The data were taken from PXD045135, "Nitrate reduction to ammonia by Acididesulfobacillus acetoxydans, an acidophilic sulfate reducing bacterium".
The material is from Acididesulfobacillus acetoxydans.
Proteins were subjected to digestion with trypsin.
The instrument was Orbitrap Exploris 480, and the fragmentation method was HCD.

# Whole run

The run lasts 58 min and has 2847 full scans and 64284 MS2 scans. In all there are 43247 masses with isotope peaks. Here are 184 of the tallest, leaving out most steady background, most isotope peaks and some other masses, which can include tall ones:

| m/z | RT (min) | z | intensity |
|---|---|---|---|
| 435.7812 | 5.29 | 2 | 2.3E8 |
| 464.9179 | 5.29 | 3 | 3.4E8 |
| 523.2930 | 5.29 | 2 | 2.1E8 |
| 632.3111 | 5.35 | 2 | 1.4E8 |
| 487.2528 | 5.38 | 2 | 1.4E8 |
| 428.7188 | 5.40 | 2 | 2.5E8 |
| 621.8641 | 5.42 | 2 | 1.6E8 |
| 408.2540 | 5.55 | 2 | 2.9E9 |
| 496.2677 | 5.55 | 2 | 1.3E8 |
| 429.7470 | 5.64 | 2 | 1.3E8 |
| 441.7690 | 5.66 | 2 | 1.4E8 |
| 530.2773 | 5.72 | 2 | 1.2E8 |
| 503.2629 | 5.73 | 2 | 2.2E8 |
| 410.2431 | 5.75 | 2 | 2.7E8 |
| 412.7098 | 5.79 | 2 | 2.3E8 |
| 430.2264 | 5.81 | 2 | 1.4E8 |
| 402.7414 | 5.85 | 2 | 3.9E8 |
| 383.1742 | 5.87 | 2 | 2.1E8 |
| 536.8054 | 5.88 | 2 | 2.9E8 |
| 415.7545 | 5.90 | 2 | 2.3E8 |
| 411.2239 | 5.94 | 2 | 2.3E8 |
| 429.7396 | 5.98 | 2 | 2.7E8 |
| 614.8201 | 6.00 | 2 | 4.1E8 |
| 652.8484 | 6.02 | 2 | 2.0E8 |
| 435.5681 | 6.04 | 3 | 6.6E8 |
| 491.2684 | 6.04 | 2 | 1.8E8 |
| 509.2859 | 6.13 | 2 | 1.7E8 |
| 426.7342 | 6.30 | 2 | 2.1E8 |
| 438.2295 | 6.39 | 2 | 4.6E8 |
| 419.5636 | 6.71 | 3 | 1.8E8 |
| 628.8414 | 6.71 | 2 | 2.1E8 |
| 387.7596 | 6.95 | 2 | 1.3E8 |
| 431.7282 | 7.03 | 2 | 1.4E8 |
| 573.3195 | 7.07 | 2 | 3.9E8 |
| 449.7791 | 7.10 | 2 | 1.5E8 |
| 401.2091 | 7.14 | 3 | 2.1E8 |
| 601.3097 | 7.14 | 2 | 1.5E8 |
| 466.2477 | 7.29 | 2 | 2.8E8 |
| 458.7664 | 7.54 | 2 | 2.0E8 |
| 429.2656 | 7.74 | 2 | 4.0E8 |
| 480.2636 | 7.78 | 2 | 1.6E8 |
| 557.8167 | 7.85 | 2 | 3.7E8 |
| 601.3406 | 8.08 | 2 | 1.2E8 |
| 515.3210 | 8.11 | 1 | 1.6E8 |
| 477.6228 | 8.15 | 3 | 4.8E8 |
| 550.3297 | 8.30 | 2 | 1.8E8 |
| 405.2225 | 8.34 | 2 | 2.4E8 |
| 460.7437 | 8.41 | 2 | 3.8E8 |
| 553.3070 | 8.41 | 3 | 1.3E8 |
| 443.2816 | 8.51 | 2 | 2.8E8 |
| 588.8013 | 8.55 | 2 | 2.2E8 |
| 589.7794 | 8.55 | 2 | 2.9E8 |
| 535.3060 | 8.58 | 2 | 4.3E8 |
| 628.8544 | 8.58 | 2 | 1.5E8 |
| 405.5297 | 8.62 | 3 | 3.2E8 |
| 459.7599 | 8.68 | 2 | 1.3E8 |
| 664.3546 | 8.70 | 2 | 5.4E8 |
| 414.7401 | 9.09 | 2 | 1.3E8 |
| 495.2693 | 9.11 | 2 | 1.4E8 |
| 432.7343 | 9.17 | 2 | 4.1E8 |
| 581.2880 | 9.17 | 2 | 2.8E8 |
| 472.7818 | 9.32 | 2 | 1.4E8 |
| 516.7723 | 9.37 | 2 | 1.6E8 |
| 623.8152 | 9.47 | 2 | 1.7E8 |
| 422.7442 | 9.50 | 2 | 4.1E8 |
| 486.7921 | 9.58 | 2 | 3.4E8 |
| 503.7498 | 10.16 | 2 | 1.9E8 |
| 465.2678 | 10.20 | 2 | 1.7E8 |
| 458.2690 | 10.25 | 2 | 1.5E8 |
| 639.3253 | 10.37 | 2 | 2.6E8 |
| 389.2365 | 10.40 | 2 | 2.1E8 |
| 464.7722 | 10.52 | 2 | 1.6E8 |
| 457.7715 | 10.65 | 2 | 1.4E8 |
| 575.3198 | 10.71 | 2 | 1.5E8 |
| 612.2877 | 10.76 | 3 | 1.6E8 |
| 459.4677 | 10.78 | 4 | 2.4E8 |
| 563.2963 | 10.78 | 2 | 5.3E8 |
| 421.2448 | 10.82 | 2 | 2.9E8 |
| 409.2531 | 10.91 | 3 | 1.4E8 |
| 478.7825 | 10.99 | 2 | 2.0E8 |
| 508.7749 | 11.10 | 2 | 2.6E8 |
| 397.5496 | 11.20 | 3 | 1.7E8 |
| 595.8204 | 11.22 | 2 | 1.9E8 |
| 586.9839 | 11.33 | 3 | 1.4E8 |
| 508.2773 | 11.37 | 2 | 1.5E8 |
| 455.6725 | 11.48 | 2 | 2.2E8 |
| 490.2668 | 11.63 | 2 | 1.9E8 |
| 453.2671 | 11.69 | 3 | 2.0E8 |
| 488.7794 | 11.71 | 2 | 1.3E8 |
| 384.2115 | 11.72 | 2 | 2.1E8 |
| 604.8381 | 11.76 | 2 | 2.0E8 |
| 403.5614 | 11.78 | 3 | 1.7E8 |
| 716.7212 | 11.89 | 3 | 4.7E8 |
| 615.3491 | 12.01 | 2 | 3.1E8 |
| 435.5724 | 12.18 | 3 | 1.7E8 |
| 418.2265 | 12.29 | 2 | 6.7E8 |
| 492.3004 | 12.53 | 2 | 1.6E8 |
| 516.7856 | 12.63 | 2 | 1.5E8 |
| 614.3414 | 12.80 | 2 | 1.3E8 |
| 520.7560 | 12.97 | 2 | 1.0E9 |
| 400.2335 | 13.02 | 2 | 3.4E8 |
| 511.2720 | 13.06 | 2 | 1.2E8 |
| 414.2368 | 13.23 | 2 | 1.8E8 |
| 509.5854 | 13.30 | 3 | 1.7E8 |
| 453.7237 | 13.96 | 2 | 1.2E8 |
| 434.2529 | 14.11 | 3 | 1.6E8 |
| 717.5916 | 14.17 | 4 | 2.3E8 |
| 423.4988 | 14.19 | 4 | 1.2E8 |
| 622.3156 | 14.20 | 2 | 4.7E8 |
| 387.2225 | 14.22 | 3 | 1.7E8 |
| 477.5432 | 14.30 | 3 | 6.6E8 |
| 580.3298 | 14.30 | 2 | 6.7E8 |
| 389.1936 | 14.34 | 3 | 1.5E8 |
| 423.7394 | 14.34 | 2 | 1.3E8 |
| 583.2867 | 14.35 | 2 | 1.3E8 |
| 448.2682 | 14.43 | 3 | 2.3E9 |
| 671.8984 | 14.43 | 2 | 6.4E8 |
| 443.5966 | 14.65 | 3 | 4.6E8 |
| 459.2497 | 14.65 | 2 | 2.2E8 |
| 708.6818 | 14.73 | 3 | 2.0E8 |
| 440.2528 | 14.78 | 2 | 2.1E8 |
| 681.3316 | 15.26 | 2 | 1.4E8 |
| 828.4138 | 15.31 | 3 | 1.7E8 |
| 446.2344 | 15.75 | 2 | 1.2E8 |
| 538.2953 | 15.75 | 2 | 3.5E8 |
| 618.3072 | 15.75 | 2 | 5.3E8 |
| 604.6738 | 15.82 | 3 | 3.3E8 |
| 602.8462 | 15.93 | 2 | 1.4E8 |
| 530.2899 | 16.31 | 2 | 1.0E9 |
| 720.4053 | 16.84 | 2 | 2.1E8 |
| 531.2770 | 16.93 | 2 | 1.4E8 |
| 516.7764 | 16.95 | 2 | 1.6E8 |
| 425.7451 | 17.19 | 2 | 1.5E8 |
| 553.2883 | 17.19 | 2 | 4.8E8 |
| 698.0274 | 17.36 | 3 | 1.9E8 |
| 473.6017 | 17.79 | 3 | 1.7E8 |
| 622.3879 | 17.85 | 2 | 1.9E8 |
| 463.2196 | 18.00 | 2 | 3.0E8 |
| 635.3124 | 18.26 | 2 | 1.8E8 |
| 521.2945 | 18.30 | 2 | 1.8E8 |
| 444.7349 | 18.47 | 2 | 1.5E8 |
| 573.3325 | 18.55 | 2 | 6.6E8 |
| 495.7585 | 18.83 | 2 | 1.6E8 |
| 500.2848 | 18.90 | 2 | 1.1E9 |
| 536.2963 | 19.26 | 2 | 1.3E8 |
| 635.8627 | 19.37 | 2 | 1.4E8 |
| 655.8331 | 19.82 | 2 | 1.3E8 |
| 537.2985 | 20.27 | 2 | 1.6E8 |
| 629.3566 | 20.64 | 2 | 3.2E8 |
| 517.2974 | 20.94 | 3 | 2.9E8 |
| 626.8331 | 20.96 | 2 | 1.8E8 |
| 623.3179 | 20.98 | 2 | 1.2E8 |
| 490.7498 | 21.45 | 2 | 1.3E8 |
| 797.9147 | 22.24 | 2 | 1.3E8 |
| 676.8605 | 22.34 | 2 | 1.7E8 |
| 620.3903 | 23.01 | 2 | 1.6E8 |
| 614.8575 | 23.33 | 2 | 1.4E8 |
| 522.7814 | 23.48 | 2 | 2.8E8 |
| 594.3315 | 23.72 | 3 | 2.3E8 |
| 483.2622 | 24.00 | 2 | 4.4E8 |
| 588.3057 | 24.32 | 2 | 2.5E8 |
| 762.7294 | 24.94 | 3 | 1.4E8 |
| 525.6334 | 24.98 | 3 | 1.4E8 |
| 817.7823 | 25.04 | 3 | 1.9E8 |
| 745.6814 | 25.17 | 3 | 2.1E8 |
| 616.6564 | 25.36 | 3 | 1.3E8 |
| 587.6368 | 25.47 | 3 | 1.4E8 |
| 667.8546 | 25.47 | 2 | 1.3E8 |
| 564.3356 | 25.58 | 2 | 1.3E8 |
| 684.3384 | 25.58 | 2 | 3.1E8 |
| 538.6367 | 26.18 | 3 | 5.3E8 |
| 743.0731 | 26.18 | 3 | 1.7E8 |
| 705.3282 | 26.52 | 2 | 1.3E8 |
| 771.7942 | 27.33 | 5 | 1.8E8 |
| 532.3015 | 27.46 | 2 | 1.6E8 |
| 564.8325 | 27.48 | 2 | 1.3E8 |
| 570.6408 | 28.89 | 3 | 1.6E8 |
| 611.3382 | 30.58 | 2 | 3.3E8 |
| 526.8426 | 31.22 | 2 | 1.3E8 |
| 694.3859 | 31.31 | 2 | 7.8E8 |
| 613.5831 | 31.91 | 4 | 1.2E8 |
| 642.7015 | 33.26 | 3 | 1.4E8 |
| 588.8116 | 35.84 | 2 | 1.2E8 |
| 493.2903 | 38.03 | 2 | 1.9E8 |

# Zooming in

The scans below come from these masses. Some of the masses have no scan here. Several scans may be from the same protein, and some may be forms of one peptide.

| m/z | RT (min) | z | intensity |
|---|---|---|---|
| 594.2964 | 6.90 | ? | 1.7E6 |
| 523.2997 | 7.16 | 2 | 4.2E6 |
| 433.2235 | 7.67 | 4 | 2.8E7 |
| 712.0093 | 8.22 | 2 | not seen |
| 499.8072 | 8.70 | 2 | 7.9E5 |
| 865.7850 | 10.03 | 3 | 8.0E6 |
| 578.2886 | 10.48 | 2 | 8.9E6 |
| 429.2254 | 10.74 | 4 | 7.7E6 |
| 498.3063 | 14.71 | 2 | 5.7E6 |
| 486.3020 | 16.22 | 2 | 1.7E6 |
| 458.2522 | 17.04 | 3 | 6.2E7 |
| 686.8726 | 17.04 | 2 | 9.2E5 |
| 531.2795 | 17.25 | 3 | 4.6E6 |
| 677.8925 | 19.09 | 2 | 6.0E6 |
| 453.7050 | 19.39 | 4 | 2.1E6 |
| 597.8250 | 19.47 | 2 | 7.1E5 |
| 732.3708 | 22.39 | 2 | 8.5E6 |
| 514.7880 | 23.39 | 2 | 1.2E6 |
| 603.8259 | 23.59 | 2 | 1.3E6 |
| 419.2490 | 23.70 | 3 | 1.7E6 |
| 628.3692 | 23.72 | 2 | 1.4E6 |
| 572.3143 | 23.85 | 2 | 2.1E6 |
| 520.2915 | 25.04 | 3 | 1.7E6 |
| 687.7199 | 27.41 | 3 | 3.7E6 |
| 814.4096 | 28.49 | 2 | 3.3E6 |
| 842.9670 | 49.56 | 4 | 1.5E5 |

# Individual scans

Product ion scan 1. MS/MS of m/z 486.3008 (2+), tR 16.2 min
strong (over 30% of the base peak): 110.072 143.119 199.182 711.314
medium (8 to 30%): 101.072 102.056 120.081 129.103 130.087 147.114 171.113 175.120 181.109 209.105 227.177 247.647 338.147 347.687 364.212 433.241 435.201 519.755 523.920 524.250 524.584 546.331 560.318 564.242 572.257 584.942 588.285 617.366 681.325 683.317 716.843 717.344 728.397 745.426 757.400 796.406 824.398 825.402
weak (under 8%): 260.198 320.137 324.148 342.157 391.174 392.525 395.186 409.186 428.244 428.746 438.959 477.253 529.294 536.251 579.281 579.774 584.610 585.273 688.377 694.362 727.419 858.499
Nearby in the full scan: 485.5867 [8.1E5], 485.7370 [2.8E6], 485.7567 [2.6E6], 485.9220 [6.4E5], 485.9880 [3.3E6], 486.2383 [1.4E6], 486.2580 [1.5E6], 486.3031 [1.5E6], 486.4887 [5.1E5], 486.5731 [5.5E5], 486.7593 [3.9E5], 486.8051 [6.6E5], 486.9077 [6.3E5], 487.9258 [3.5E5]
Candidates, best first:
* LLQALSQAK - 0.99
Source protein: RNA polymerase sigma factor 54 interaction domain protein (DEACI_1912, A0A8S0W332)
What each peak is: 101.072 (imm Q), 129.103 (y1-18), 130.087 (y1-17), 147.114 (y1), 199.182 (a2), 227.177 (b2), 364.212 (y7-18^2), 433.241 (y4), 529.294 (y5-17), 546.331 (y5), 617.366 (y6), 727.419 (y7-18), 728.397 (y7-17), 745.426 (y7), 858.499 (y8)

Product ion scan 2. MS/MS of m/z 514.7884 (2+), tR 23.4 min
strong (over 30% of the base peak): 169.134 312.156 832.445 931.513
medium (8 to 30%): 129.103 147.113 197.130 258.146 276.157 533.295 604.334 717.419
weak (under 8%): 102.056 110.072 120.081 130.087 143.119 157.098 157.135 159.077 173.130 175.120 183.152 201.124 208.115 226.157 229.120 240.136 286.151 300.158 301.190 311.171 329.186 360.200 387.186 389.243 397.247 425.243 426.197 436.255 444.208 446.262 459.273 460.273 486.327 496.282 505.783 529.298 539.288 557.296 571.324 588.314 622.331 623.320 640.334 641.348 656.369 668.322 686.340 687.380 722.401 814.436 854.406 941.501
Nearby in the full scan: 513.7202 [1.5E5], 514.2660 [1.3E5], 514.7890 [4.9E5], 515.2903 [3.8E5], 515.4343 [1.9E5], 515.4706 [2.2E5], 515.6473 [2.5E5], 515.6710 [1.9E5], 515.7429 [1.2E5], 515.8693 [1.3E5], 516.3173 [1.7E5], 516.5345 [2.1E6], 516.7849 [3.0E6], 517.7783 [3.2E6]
Candidates, best first:
* PVDLASGIEK - 0.99
Source protein: 2Fe-2S ferredoxin-type iron-sulfur binding domain protein (DEACI_0771, A0A8S0XXD4)
What each peak is: 102.056 (imm E), 129.103 (y1-18), 130.087 (y1-17), 147.113 (y1), 159.077 (int(AS)), 169.134 (a2), 197.130 (b2), 201.124 (int(DL-28)), 229.120 (int(DL)), 258.146 (y2-18), 276.157 (y2), 300.158 (int(DLA)), 312.156 (b3), 329.186 (int(LASG)), 389.243 (y3), 397.247 (a4), 425.243 (b4), 446.262 (y4), 496.282 (b5), 505.783 (prec-18^2), 533.295 (y5), 604.334 (y6), 640.334 (b7), 717.419 (y7), 814.436 (y8-18), 832.445 (y8), 931.513 (y9)

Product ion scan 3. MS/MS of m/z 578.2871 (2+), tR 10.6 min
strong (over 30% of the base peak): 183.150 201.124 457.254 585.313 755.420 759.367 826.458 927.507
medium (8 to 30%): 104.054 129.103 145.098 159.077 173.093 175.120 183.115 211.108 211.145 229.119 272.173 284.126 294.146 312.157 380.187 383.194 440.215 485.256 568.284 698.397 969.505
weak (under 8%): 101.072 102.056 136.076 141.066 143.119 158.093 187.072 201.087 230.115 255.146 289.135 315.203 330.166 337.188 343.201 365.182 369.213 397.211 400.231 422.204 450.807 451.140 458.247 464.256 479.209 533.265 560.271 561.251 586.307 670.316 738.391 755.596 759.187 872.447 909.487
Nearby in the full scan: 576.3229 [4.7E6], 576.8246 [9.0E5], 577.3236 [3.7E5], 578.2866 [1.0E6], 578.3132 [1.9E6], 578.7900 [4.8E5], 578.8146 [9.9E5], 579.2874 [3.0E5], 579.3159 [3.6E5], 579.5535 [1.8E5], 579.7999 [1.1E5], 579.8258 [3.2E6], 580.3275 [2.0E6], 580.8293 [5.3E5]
Candidates, best first:
* GEPLPERSAEA - 0.90
Source protein: 4Fe-4S ferredoxin, iron-sulphur binding, conserved site (DEACI_0673, A0A8S0WLJ0)
What each peak is: 102.056 (imm E), 159.077 (a2), 187.072 (b2), 201.087 (y2-18), 284.126 (b3), 369.213 (a4), 380.187 (y7^2), 397.211 (b4), 485.256 (y9^2), 533.265 (y5), 670.316 (int(PERSAE)), 759.367 (y7), 872.447 (y8), 969.505 (y9)
Likely co-fragmented peptide: EVTAGLQGQPR, charge 2, m/z 578.31; its peaks: 175.120 (y1), 229.119 (b2), 272.173 (y2), 330.166 (b3), 400.231 (y3), 457.254 (y4), 585.313 (y5), 698.397 (y6), 755.420 (y7), 826.458 (y8), 927.507 (y9)

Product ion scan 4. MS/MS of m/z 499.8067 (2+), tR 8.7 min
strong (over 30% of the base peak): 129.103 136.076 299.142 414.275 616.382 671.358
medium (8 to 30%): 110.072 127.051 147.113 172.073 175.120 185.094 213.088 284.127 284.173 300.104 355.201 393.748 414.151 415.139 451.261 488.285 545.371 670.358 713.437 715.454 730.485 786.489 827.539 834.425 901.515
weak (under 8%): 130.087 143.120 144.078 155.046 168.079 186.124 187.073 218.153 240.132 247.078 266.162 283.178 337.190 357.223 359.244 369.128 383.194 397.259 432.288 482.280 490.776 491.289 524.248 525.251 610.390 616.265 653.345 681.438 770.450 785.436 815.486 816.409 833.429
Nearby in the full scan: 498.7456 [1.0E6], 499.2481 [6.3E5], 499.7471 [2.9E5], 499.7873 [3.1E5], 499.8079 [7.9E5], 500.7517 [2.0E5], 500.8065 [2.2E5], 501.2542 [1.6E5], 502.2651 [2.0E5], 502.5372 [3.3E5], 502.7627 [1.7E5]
Candidates, best first:
* GNPGKLTLAK - 0.99
Source protein: RNA polymerase sigma factor 54 interaction domain protein (DEACI_1912, A0A8S0W332)
What each peak is: 129.103 (y1-18), 130.087 (y1-17), 144.078 (a2), 147.113 (y1), 155.046 (b2-17), 172.073 (b2), 218.153 (y2), 283.178 (int(PGK)), 284.173 (b6^2), 414.275 (y8^2), 432.288 (y4), 491.289 (prec-17^2), 545.371 (y5), 730.485 (y7), 827.539 (y8)

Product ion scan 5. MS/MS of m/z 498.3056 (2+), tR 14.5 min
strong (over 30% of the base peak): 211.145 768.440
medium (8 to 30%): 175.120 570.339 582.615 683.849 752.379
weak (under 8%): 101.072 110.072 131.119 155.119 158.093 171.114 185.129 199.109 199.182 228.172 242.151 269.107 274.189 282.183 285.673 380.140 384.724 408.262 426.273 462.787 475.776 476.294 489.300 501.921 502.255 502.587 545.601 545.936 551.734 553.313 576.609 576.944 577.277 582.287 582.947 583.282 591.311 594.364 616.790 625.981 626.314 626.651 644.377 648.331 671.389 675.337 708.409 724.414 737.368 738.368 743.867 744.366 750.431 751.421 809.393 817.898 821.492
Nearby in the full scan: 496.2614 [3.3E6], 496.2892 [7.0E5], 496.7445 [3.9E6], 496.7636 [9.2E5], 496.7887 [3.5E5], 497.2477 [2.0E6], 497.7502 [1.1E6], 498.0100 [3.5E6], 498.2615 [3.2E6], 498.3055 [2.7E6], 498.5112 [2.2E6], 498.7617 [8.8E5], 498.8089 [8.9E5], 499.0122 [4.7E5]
Candidates, best first: none found

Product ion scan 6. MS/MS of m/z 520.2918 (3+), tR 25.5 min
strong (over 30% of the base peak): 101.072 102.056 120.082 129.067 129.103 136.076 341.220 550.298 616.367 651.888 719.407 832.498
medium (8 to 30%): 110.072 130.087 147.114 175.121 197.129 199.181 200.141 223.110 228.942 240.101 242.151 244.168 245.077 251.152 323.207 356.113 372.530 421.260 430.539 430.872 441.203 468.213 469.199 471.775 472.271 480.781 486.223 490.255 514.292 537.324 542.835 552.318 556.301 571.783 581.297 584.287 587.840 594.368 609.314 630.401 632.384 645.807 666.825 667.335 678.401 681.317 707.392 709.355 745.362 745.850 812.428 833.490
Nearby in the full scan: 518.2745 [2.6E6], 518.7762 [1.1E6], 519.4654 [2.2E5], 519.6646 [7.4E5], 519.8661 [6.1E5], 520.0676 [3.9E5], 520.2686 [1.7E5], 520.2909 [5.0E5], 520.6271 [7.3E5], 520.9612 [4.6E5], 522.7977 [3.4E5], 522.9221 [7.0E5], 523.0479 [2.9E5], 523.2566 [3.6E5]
Candidates, best first:
* QDELLQISYKPPK - 0.99
Source protein: 4Fe-4S ferredoxin, iron-sulphur binding, conserved site (DEACI_0673, A0A8S0WLJ0)
What each peak is: 101.072 (a1), 102.056 (imm E), 129.103 (y1-18), 130.087 (y1-17), 136.076 (imm Y), 147.114 (y1), 244.168 (y2), 323.207 (y3-18), 341.220 (y3), 356.113 (b3-17), 468.213 (b4-18), 469.199 (b4-17), 471.775 (y8-18^2), 472.271 (y8-17^2), 480.781 (y8^2), 486.223 (b4), 514.292 (prec-18^3), 537.324 (y9^2), 581.297 (b5-18), 632.384 (y5), 707.392 (y12-17^2), 709.355 (b6-18), 719.407 (y6), 832.498 (y7)

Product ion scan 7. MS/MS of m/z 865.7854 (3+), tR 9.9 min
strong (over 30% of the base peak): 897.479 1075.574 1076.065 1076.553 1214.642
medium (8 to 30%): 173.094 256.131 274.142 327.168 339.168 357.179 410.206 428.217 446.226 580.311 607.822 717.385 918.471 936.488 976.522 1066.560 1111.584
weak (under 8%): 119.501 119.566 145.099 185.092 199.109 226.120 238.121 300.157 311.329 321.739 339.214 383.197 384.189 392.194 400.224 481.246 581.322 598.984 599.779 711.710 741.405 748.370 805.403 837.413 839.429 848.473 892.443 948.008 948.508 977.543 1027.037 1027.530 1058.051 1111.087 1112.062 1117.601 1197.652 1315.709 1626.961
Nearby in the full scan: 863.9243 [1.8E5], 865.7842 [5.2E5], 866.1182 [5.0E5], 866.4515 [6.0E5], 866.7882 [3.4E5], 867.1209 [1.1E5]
Candidates, best first:
* TATTAPTGTPPSQAVPPKSPSSQSATK - 0.90
Source protein: Sporulation and spore germination (DEACI_1291, A0A8S0Y0U3)
What each peak is: 145.099 (a2), 173.094 (b2), 185.092 (int(PS)), 199.109 (int(PT)), 256.131 (b3-18), 274.142 (b3), 327.168 (int(APTG)), 357.179 (b4-18), 383.197 (int(TPPS)), 384.189 (int(PSQA)), 400.224 (int(KSPS)), 410.206 (int(PPSQ)), 428.217 (b5-18), 446.226 (b5), 481.246 (int(PPSQA)), 580.311 (int(PPSQAV)), 607.822 (y12^2), 805.403 (y8), 892.443 (y9), 897.479 (y18^2), 948.008 (y19^2), 948.508 (y19^2+i), 976.522 (y20^2), 1027.037 (y21^2), 1027.530 (y21^2+i), 1066.560 (y22-18^2), 1075.574 (y22^2), 1111.087 (y23^2), 1111.584 (y23^2+i), 1117.601 (y11), 1214.642 (y12)

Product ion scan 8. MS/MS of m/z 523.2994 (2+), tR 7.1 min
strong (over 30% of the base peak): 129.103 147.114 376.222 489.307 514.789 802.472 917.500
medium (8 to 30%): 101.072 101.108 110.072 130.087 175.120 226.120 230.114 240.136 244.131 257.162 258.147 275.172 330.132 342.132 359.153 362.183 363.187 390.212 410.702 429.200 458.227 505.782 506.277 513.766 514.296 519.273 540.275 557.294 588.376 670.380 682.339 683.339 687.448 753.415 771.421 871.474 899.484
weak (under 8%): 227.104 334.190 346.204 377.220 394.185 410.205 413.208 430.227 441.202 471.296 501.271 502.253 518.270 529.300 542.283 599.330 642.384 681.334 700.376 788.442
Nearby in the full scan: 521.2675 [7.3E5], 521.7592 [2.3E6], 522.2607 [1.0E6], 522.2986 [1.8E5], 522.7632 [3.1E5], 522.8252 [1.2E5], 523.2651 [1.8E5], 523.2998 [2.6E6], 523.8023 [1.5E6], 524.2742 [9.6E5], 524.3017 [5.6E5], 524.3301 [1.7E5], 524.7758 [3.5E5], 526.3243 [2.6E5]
Candidates, best first:
* KDDVVLTQK - 0.99
Source protein: 2Fe-2S ferredoxin-type iron-sulfur binding domain protein (DEACI_0771, A0A8S0XXD4)
What each peak is: 101.072 (imm Q), 101.108 (a1), 129.103 (y1-18), 130.087 (y1-17), 147.114 (y1), 226.120 (b2-18), 227.104 (b2-17), 230.114 (int(TQ)), 244.131 (b2), 257.162 (y2-18), 258.147 (y2-17), 275.172 (y2), 330.132 (int(DDV)), 342.132 (b3-17), 359.153 (b3), 376.222 (y3), 429.200 (int(DDVV)), 441.202 (b4-17), 458.227 (b4), 471.296 (y4-18), 489.307 (y4), 514.296 (prec-18^2), 514.789 (prec-17^2), 529.300 (a5), 540.275 (b5-17), 557.294 (b5), 588.376 (y5), 642.384 (a6), 670.380 (b6), 687.448 (y6), 753.415 (b7-18), 771.421 (b7), 802.472 (y7), 899.484 (b8), 917.500 (y8)

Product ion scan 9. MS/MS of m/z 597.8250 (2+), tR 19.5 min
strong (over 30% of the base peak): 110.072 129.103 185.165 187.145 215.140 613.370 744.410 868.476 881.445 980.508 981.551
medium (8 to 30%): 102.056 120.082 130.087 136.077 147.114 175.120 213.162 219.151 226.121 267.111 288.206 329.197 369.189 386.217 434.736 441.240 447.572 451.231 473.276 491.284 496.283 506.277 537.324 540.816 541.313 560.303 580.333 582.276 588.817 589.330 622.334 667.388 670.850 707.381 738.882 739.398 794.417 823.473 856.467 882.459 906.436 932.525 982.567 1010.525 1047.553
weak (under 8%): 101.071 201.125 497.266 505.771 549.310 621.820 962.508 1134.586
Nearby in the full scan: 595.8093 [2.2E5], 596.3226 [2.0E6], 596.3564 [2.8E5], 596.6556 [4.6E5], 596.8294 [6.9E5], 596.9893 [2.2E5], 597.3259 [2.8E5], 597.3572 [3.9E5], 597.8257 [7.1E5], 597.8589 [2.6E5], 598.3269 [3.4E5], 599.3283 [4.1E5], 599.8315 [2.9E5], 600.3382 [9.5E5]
Candidates, best first:
* TIVSSFSPQTK - 0.99
Source protein: Aldehyde ferredoxin oxidoreductase (DEACI_1426, A0A8S0W2X6)
What each peak is: 101.071 (imm Q), 120.082 (imm F), 129.103 (y1-18), 130.087 (y1-17), 147.114 (y1), 187.145 (a2), 215.140 (b2), 473.276 (y4), 560.303 (y5), 588.817 (prec-18^2), 707.381 (y6), 794.417 (y7), 881.445 (y8), 962.508 (y9-18), 980.508 (y9)

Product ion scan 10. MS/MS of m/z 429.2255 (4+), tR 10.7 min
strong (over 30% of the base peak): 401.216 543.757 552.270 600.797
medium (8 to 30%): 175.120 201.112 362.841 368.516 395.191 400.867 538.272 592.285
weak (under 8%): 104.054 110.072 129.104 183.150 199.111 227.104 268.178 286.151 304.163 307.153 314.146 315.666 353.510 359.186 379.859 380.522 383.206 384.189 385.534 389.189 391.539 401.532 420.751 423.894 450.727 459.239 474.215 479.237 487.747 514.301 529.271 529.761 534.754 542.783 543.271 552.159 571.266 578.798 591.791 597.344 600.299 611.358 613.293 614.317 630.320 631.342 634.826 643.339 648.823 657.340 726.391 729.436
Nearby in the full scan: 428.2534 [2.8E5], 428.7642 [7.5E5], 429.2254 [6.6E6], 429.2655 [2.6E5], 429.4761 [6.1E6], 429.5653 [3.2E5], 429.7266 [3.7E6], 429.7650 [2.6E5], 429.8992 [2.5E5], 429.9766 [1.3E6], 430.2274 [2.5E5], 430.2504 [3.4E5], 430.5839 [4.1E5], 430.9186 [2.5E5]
Candidates, best first:
* KRETDMRGEPLPER - 0.99
Source protein: 4Fe-4S ferredoxin, iron-sulphur binding, conserved site (DEACI_0673, A0A8S0WLJ0)
What each peak is: 104.054 (imm M), 175.120 (y1), 199.111 (b3-17^2), 201.112 (y3^2), 227.104 (int(EP)), 268.178 (b2-17), 286.151 (y2-18), 304.163 (y2), 307.153 (b5-17^2), 315.666 (b5^2), 368.516 (b9^3), 383.206 (y3-18), 384.189 (y3-17), 400.867 (b10^3), 401.216 (y3), 450.727 (b7-17^2), 459.239 (b7^2), 474.215 (int(MRGE)), 479.237 (b8-17^2), 487.747 (b8^2), 514.301 (y4), 529.271 (y13^3), 542.783 (y9^2), 543.757 (b9-17^2), 552.270 (b9^2), 591.791 (b10-18^2), 592.285 (b10-17^2), 600.299 (y10^2), 600.797 (b10^2), 611.358 (y5), 613.293 (b5-17), 630.320 (b5), 648.823 (b11-17^2), 657.340 (b11^2)

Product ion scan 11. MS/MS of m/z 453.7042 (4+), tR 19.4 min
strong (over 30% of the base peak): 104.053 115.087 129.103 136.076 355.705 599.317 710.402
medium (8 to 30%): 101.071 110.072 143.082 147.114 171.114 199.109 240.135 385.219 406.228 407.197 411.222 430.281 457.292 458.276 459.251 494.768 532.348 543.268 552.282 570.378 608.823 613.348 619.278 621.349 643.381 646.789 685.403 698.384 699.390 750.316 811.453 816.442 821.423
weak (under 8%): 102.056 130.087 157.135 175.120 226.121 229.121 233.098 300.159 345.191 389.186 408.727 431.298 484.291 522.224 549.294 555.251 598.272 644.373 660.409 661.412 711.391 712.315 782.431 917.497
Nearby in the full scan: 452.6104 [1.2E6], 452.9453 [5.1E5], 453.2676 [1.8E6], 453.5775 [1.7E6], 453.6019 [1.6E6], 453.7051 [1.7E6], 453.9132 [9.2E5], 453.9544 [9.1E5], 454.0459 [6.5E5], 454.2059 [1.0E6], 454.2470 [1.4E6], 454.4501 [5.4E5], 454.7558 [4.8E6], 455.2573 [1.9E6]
Candidates, best first:
* MEKMPGMEKMPDMEK - 0.99
Source protein: 2Fe-2S ferredoxin-type iron-sulfur binding domain protein (DEACI_0771, A0A8S0XXD4)
What each peak is: 102.056 (imm E), 104.053 (imm M), 129.103 (y1-18), 130.087 (y1-17), 147.114 (y1), 233.098 (a2), 389.186 (b3), 407.197 (y3), 522.224 (y4), 598.272 (y10^2), 619.278 (y5), 646.789 (y11^2), 712.315 (y12^2), 750.316 (y6)
Likely co-fragmented peptide: RIDVDVQTGKVK, charge 3, m/z 453.27; its peaks: 385.219 (b3), 431.298 (y4), 484.291 (b4), 532.348 (y5), 599.317 (b5), 660.409 (y6), 698.384 (b6)

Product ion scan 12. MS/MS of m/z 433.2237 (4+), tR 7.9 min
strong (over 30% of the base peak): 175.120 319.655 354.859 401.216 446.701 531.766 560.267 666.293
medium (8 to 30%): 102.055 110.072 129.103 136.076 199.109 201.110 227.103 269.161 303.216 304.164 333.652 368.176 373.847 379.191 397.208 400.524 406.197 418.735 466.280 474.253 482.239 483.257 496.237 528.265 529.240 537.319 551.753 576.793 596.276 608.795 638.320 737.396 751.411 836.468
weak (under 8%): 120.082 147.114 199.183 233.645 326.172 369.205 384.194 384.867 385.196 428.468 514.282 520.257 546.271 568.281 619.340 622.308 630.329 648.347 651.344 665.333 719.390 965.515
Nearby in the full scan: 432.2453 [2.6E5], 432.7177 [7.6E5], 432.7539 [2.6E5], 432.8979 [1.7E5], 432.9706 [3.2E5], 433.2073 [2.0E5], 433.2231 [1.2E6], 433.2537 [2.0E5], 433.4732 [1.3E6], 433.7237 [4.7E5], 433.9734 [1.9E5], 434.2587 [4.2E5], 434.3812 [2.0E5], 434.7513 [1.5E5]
Compared with scan 10, this peptide measures about 15.99 Da heavier. Recurring here: that scan's b5, y1, y2, y3 and y3^2. Moved by the same mass, divided by the ion's charge: that scan's b9^2 to 560.267, b9^3 to 373.847, b10^2 to 608.795, b10^3 to 406.197, b11^2 to 665.333.
Candidates, best first:
* KRETDM[Oxidation]RGEPLPER - 0.90
Source protein: 4Fe-4S ferredoxin, iron-sulphur binding, conserved site (DEACI_0673, A0A8S0WLJ0)
What each peak is: 102.055 (imm E), 175.120 (y1), 201.110 (y3^2), 304.164 (y2), 373.847 (b9^3), 384.194 (y3-17), 397.208 (int(GEPL)), 401.216 (y3), 406.197 (b10^3), 551.753 (b9-17^2), 560.267 (b9^2), 608.795 (b10^2), 630.329 (b5), 665.333 (b11^2)

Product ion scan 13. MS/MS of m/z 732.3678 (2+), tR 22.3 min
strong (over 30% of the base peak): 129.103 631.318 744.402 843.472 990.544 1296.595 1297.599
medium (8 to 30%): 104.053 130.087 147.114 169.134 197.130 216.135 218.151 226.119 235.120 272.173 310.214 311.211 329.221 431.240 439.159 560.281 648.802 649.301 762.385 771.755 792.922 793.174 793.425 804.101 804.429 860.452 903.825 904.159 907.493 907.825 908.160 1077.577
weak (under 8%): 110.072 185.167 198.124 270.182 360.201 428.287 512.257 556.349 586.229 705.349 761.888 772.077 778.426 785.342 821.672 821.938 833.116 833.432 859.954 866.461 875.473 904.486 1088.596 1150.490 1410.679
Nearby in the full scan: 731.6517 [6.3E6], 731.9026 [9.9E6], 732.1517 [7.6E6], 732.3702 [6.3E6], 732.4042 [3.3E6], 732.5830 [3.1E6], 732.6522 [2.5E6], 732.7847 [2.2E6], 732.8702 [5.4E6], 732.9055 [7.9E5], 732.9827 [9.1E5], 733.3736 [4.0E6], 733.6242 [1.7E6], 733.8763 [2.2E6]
Candidates, best first:
* AGSGNSFVLAEAGAGR - 0.99
Source protein: 2Fe-2S ferredoxin-type iron-sulfur binding domain protein (DEACI_0771, A0A8S0XXD4)
What each peak is: 360.201 (y4), 431.240 (y5), 560.281 (y6), 631.318 (y7), 744.402 (y8), 843.472 (y9), 990.544 (y10), 1077.577 (y11)

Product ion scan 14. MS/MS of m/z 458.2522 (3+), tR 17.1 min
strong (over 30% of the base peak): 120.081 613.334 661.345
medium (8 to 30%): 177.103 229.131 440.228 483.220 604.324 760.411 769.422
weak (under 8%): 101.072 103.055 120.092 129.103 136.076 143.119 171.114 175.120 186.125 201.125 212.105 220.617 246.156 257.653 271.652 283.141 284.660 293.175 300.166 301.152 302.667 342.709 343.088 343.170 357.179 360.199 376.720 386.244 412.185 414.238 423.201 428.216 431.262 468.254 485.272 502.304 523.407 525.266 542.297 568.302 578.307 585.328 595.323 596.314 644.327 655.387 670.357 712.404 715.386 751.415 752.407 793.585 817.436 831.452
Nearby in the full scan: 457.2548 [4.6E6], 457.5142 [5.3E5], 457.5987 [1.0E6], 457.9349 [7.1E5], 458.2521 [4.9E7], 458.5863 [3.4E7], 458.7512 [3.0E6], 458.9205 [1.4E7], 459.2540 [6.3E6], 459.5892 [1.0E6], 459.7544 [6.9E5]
Candidates, best first:
* GKDLQAVGFPNAR - 0.99
Source protein: 4Fe-4S ferredoxin, iron-sulphur binding, conserved site (DEACI_0673, A0A8S0WLJ0)
What each peak is: 101.072 (imm Q), 120.081 (imm F), 143.119 (int(AV-28)), 171.114 (int(AV)), 175.120 (y1), 186.125 (b2), 212.105 (int(PN)), 220.617 (y4-17^2), 229.131 (y4^2), 246.156 (y2), 271.652 (b5^2), 283.141 (b3-18), 301.152 (b3), 302.667 (y5^2), 343.170 (y3-17), 357.179 (int(DLQ)), 360.199 (y3), 386.244 (a4), 414.238 (b4), 428.216 (int(DLQA)), 440.228 (y4-17), 485.272 (int(KDLQ)), 525.266 (b5-17), 542.297 (b5), 595.323 (b6-18), 596.314 (b6-17), 604.324 (y5), 613.334 (b6), 644.327 (y6-17), 661.345 (y6), 712.404 (b7), 751.415 (b8-18), 752.407 (b8-17), 760.411 (y7), 769.422 (b8), 831.452 (y8)

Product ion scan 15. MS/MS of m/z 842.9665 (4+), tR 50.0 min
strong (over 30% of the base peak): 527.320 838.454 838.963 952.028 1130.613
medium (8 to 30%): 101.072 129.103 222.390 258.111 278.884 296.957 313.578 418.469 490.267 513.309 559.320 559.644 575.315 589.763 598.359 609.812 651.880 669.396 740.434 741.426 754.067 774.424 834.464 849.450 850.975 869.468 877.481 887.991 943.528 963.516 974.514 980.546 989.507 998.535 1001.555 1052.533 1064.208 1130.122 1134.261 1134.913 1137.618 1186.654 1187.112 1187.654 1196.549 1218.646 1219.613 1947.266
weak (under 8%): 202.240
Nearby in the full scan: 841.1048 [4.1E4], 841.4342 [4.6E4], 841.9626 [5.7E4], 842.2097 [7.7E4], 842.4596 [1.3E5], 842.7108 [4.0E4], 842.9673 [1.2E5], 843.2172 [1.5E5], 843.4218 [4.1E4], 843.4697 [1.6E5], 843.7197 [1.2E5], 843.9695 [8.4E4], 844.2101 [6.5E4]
Candidates, best first: not identified

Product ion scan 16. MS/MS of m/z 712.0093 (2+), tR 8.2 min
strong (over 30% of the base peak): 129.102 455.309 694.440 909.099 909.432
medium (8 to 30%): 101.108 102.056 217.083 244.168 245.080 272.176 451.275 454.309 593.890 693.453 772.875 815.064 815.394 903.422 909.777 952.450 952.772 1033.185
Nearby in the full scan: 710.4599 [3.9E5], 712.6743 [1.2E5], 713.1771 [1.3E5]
Candidates, best first: unassigned

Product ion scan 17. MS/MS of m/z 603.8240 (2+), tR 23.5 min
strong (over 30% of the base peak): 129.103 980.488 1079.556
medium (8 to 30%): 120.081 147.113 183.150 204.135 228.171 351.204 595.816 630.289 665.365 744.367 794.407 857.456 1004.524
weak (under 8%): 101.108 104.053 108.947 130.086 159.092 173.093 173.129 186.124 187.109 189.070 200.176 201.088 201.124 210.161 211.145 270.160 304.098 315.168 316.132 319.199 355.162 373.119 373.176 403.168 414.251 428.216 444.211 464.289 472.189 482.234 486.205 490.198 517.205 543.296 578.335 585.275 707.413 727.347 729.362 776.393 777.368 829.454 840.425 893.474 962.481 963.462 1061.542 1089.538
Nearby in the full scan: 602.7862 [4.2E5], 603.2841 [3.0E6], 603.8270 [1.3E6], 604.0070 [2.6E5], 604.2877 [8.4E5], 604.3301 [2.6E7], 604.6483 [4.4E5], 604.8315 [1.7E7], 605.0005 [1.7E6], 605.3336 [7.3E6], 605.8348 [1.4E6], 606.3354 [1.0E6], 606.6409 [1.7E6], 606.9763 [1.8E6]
Candidates, best first:
* EALGEQFIATK - 0.90
Source protein: Transcriptional regulator MraZ (mraZ, A0A8S0Y078)
What each peak is: 101.108 (imm K), 120.081 (imm F), 129.103 (y1-18), 130.086 (y1-17), 147.113 (y1), 173.093 (a2), 201.088 (b2), 319.199 (y3), 707.413 (y6), 893.474 (y8)
Likely co-fragmented peptide: KVWESNIFGK, charge 2, m/z 604.33; its peaks: 204.135 (y2), 228.171 (b2), 351.204 (y3), 414.251 (b3), 464.289 (y4), 543.296 (b4), 578.335 (y5), 665.365 (y6), 744.367 (b6), 794.407 (y7), 857.456 (b7), 980.488 (y8), 1004.524 (b8), 1061.542 (b9), 1079.556 (y9)

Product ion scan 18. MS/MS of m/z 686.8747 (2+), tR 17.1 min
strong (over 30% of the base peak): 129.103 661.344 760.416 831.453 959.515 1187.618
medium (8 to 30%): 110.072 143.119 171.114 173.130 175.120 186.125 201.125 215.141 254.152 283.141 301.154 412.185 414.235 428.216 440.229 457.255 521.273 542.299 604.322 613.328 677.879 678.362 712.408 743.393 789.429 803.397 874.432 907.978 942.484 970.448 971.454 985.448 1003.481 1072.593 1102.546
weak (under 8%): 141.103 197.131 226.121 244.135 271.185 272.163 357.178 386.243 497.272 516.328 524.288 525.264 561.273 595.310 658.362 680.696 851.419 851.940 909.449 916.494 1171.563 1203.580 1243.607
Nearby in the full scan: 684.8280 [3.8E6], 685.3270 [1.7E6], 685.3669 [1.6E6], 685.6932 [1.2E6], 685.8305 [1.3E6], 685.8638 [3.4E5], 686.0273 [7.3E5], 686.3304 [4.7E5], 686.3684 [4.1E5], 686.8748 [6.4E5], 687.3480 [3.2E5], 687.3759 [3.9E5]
The same neutral mass as scan 14, at another charge and at about the same time. Shared peaks include scan 14's b5, b6, b7, y1, y5, y6, y7 and y8.
Candidates, best first:
* GKDLQAVGFPNAR - 0.99
Source protein: 4Fe-4S ferredoxin, iron-sulphur binding, conserved site (DEACI_0673, A0A8S0WLJ0)
What each peak is: 143.119 (int(AV-28)), 171.114 (int(AV)), 175.120 (y1), 186.125 (b2), 283.141 (b3-18), 301.154 (b3), 357.178 (int(DLQ)), 386.243 (a4), 414.235 (b4), 428.216 (int(DLQA)), 440.229 (y4-17), 457.255 (y4), 524.288 (b5-18), 525.264 (b5-17), 542.299 (b5), 604.322 (y5), 613.328 (b6), 658.362 (y12^2), 661.344 (y6), 677.879 (prec-18^2), 678.362 (prec-17^2), 712.408 (b7), 743.393 (y7-17), 760.416 (y7), 831.453 (y8), 916.494 (b9), 942.484 (y9-17), 959.515 (y9), 1072.593 (y10), 1187.618 (y11)

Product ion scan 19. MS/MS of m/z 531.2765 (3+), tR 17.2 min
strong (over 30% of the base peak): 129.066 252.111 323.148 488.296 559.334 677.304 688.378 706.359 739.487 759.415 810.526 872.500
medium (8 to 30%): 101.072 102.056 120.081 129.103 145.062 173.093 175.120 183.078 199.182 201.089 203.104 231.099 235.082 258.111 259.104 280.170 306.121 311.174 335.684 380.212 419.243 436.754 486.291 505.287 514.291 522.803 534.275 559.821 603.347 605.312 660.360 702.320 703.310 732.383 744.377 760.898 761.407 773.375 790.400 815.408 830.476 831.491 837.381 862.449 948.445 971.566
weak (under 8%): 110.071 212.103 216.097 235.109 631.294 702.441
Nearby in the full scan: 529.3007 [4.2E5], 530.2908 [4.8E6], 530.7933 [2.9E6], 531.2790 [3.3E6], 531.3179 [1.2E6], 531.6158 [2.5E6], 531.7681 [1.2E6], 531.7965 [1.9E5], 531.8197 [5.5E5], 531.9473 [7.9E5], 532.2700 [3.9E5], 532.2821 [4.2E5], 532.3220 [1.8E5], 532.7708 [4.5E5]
Compared with scan 13, the neutral mass is about 128.09 Da heavier. Shifted by that mass: scan 13's y4 to 488.296 (y5 here), y5 to 559.334 (y6 here), y6 to 688.378 (y7 here), y7 to 759.415 (y8 here), y8 to 872.500 (y9 here).
Candidates, best first:
* AGSGNSFVLAEAGAGRK - 0.90
Source protein: 2Fe-2S ferredoxin-type iron-sulfur binding domain protein (DEACI_0771, A0A8S0XXD4)
What each peak is: 101.072 (a2), 102.056 (imm E), 120.081 (imm F), 129.066 (b2), 129.103 (y1-18), 216.097 (b3), 258.111 (int(EAG)), 259.104 (int(SGN)), 280.170 (y6^2), 335.684 (y7-18^2), 380.212 (y8^2), 436.754 (y9^2), 486.291 (y10^2), 488.296 (y5), 559.334 (y6), 559.821 (y11^2), 660.360 (y13^2), 688.378 (y7), 702.320 (b8-18), 703.310 (b8-17), 732.383 (y15^2), 759.415 (y8), 760.898 (y16^2), 815.408 (b9-18), 872.500 (y9), 971.566 (y10)

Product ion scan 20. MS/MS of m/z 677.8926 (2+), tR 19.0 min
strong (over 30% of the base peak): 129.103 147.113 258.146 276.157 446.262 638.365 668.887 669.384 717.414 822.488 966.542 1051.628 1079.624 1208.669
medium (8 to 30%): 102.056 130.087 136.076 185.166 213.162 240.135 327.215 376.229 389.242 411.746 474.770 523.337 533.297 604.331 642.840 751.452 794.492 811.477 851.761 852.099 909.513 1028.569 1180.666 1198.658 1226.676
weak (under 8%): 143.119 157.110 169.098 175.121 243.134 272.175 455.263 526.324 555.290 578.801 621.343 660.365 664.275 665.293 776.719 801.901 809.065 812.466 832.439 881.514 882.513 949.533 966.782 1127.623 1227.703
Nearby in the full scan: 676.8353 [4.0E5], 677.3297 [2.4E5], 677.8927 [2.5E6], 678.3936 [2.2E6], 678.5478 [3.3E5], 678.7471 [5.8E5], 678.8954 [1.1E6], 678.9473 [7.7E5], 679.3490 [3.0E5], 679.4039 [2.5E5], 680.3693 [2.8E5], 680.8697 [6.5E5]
Against scan 2, the neutral mass is about 326.21 Da heavier. Recurring here: that scan's y1, y2, y3, y4, y5, y6, y7 and y8. Moved by the same mass: scan 2's b2 to 523.337 (b5 here), b3 to 638.365 (b6 here), b4 to 751.452 (b7 here), b5 to 822.488 (b8 here), b7 to 966.542 (b10 here).
Candidates, best first:
* RAVPVDLASGIEK - 0.99
Source protein: 2Fe-2S ferredoxin-type iron-sulfur binding domain protein (DEACI_0771, A0A8S0XXD4)
What each peak is: 102.056 (imm E), 129.103 (y1-18), 130.087 (y1-17), 147.113 (y1), 243.134 (int(IE)), 258.146 (y2-18), 276.157 (y2), 327.215 (b3), 376.229 (b7^2), 389.242 (y3), 411.746 (b8^2), 446.262 (y4), 455.263 (b9^2), 474.770 (b10-18^2), 523.337 (b5), 533.297 (y5), 604.331 (y6), 621.343 (b6-17), 638.365 (b6), 668.887 (prec-18^2), 669.384 (prec-17^2), 717.414 (y7), 751.452 (b7), 794.492 (a8), 822.488 (b8), 832.439 (y8), 909.513 (b9), 966.542 (b10), 1028.569 (y10), 1051.628 (a11), 1079.624 (b11), 1127.623 (y11), 1180.666 (y12-18), 1198.658 (y12), 1208.669 (b12)

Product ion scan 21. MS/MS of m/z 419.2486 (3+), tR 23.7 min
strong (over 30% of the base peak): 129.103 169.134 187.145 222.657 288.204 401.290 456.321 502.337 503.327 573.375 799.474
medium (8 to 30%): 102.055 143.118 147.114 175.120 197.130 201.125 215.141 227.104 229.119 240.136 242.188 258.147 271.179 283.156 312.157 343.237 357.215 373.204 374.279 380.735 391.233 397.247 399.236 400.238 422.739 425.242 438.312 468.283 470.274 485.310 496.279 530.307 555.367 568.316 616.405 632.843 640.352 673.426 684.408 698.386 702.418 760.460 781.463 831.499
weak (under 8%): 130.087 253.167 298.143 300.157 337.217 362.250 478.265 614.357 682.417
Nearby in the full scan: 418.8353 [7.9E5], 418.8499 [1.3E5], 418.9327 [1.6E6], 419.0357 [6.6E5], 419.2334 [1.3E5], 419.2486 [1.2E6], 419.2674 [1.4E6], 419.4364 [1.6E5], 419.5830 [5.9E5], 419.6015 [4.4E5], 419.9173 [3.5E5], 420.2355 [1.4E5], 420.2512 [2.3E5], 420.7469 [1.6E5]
Compared with scan 2, this peptide measures about 227.16 Da heavier. Shared peaks include that scan's b2, b3, b4, b5 and y1. Shifted by that mass: that scan's y2 to 503.327 (y4 here), y3 to 616.405 (y5 here), y4 to 673.426 (y6 here), y5 to 760.460 (y7 here), y6 to 831.499 (y8 here).
Candidates, best first:
* PVDLASGIEKVK - 0.99
Source protein: 2Fe-2S ferredoxin-type iron-sulfur binding domain protein (DEACI_0771, A0A8S0XXD4)
What each peak is: 102.055 (imm E), 129.103 (y1-18), 130.087 (y1-17), 147.114 (y1), 169.134 (a2), 197.130 (b2), 240.136 (int(SGI-18)), 258.147 (int(SGI)), 300.157 (int(DLA)), 312.157 (b3), 337.217 (y6^2), 357.215 (int(EKV)), 374.279 (y3), 380.735 (y7^2), 397.247 (a4), 425.242 (b4), 468.283 (a5), 478.265 (b5-18), 485.310 (y4-18), 496.279 (b5), 503.327 (y4), 530.307 (y10^2), 616.405 (y5), 673.426 (y6), 760.460 (y7), 831.499 (y8)

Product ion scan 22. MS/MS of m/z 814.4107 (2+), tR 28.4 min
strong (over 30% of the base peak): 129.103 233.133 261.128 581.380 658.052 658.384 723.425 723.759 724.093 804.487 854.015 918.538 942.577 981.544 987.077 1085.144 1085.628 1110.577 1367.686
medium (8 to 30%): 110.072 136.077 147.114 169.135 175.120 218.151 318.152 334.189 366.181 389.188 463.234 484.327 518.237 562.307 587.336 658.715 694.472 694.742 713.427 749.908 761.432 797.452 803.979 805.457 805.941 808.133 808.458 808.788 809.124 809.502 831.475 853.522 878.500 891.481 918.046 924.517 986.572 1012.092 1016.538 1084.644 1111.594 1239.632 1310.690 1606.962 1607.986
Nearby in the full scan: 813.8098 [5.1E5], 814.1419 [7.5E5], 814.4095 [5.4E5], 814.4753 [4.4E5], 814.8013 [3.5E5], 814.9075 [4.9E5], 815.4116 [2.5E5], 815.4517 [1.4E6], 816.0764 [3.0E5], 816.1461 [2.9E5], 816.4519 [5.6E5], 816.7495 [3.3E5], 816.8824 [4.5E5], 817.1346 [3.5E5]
Candidates, best first:
* M[Oxidation]LGAEEGDDLPPVLR - 0.99
Source protein: 2Fe-2S ferredoxin-type iron-sulfur binding domain protein (DEACI_0771, A0A8S0XXD4)
What each peak is: 175.120 (y1), 233.133 (a2), 261.128 (b2), 318.152 (b3), 389.188 (b4), 484.327 (y4), 518.237 (b5), 581.380 (y5), 694.472 (y6), 809.502 (y7), 924.517 (y8), 981.544 (y9), 1110.577 (y10), 1239.632 (y11), 1310.690 (y12), 1367.686 (y13)

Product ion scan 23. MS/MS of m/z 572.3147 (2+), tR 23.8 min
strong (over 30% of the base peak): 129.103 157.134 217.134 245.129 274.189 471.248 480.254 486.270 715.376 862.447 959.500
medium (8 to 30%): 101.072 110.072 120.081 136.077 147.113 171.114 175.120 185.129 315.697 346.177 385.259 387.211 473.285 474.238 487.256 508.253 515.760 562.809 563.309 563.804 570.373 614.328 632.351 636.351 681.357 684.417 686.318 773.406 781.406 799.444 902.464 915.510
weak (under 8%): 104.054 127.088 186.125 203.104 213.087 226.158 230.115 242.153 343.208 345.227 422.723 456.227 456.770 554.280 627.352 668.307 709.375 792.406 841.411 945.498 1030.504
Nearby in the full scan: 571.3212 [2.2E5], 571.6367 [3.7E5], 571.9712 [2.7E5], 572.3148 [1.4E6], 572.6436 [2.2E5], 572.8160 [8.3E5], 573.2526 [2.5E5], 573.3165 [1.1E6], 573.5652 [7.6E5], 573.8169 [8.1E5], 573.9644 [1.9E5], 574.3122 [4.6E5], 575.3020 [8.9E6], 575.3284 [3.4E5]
Candidates, best first:
* ALPFTQPDVR - 0.99
Source protein: Transcriptional regulator MraZ (mraZ, A0A8S0Y078)
What each peak is: 101.072 (imm Q), 120.081 (imm F), 157.134 (a2), 175.120 (y1), 185.129 (b2), 213.087 (int(PD)), 217.134 (int(PF-28)), 230.115 (int(TQ)), 245.129 (int(PF)), 274.189 (y2), 346.177 (int(PFT)), 422.723 (y7-18^2), 471.248 (y8-18^2), 474.238 (int(PFTQ)), 480.254 (y8^2), 486.270 (y4), 563.309 (prec-18^2), 563.804 (prec-17^2), 614.328 (y5), 686.318 (int(PFTQPD)), 715.376 (y6), 862.447 (y7), 959.500 (y8)

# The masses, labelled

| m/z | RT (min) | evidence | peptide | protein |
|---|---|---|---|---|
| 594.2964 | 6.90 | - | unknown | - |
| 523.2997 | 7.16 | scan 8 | KDDVVLTQK | 2Fe-2S ferredoxin-type iron-sulfur binding domain protein (A0A8S0XXD4) |
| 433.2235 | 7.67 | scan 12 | KRETDM[Oxidation]RGEPLPER | 4Fe-4S ferredoxin, iron-sulphur binding, conserved site (A0A8S0WLJ0) |
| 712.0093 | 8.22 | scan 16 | unknown | - |
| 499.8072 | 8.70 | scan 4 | GNPGKLTLAK | RNA polymerase sigma factor 54 interaction domain protein (A0A8S0W332) |
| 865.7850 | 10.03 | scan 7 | TATTAPTGTPPSQAVPPKSPSSQSATK | Sporulation and spore germination (A0A8S0Y0U3) |
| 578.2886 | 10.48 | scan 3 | GEPLPERSAEA | 4Fe-4S ferredoxin, iron-sulphur binding, conserved site (A0A8S0WLJ0) |
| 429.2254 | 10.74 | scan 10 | KRETDMRGEPLPER | 4Fe-4S ferredoxin, iron-sulphur binding, conserved site (A0A8S0WLJ0) |
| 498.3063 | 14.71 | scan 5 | unknown | - |
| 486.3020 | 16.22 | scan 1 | LLQALSQAK | RNA polymerase sigma factor 54 interaction domain protein (A0A8S0W332) |
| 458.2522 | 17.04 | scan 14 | GKDLQAVGFPNAR | 4Fe-4S ferredoxin, iron-sulphur binding, conserved site (A0A8S0WLJ0) |
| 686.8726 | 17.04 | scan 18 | GKDLQAVGFPNAR | 4Fe-4S ferredoxin, iron-sulphur binding, conserved site (A0A8S0WLJ0) |
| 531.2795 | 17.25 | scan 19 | AGSGNSFVLAEAGAGRK | 2Fe-2S ferredoxin-type iron-sulfur binding domain protein (A0A8S0XXD4) |
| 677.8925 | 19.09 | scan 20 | RAVPVDLASGIEK | 2Fe-2S ferredoxin-type iron-sulfur binding domain protein (A0A8S0XXD4) |
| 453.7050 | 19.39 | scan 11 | MEKMPGMEKMPDMEK | 2Fe-2S ferredoxin-type iron-sulfur binding domain protein (A0A8S0XXD4) |
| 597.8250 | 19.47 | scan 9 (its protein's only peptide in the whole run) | TIVSSFSPQTK | Aldehyde ferredoxin oxidoreductase (A0A8S0W2X6) (rests on one peptide) |
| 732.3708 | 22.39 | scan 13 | AGSGNSFVLAEAGAGR | 2Fe-2S ferredoxin-type iron-sulfur binding domain protein (A0A8S0XXD4) |
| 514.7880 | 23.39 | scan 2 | PVDLASGIEK | 2Fe-2S ferredoxin-type iron-sulfur binding domain protein (A0A8S0XXD4) |
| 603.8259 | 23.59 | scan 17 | EALGEQFIATK | mraZ |
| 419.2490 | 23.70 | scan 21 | PVDLASGIEKVK | 2Fe-2S ferredoxin-type iron-sulfur binding domain protein (A0A8S0XXD4) |
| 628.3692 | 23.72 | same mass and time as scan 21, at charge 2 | PVDLASGIEKVK | 2Fe-2S ferredoxin-type iron-sulfur binding domain protein (A0A8S0XXD4) |
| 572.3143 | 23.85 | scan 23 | ALPFTQPDVR | mraZ |
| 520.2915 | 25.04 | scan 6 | QDELLQISYKPPK | 4Fe-4S ferredoxin, iron-sulphur binding, conserved site (A0A8S0WLJ0) |
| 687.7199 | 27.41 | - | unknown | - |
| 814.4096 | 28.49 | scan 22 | M[Oxidation]LGAEEGDDLPPVLR | 2Fe-2S ferredoxin-type iron-sulfur binding domain protein (A0A8S0XXD4) |
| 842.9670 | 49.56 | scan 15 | unknown | - |

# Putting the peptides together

- Scans 1 and 4: 2 peptides of RNA polymerase sigma factor 54 interaction domain protein (DEACI_1912, A0A8S0W332). These scans cover residues 229-238 and 416-424 of its 452 residues.
- Scans 2, 8, 11, 13, 19, 20, 21 and 22: 8 peptides of 2Fe-2S ferredoxin-type iron-sulfur binding domain protein (DEACI_0771, A0A8S0XXD4). These scans cover residues 1-15, 106-120, 449-463 and 469-493 of its 611 residues.
- Scans 3, 6, 10, 12, 14 and 18: 4 peptides of 4Fe-4S ferredoxin, iron-sulphur binding, conserved site (DEACI_0673, A0A8S0WLJ0). These scans cover residues 7-19, 40-52 and 519-536 of its 536 residues.
- Scans 17 and 23: 2 peptides of Transcriptional regulator MraZ (mraZ, A0A8S0Y078). These scans cover residues 24-34 and 57-66 of its 143 residues.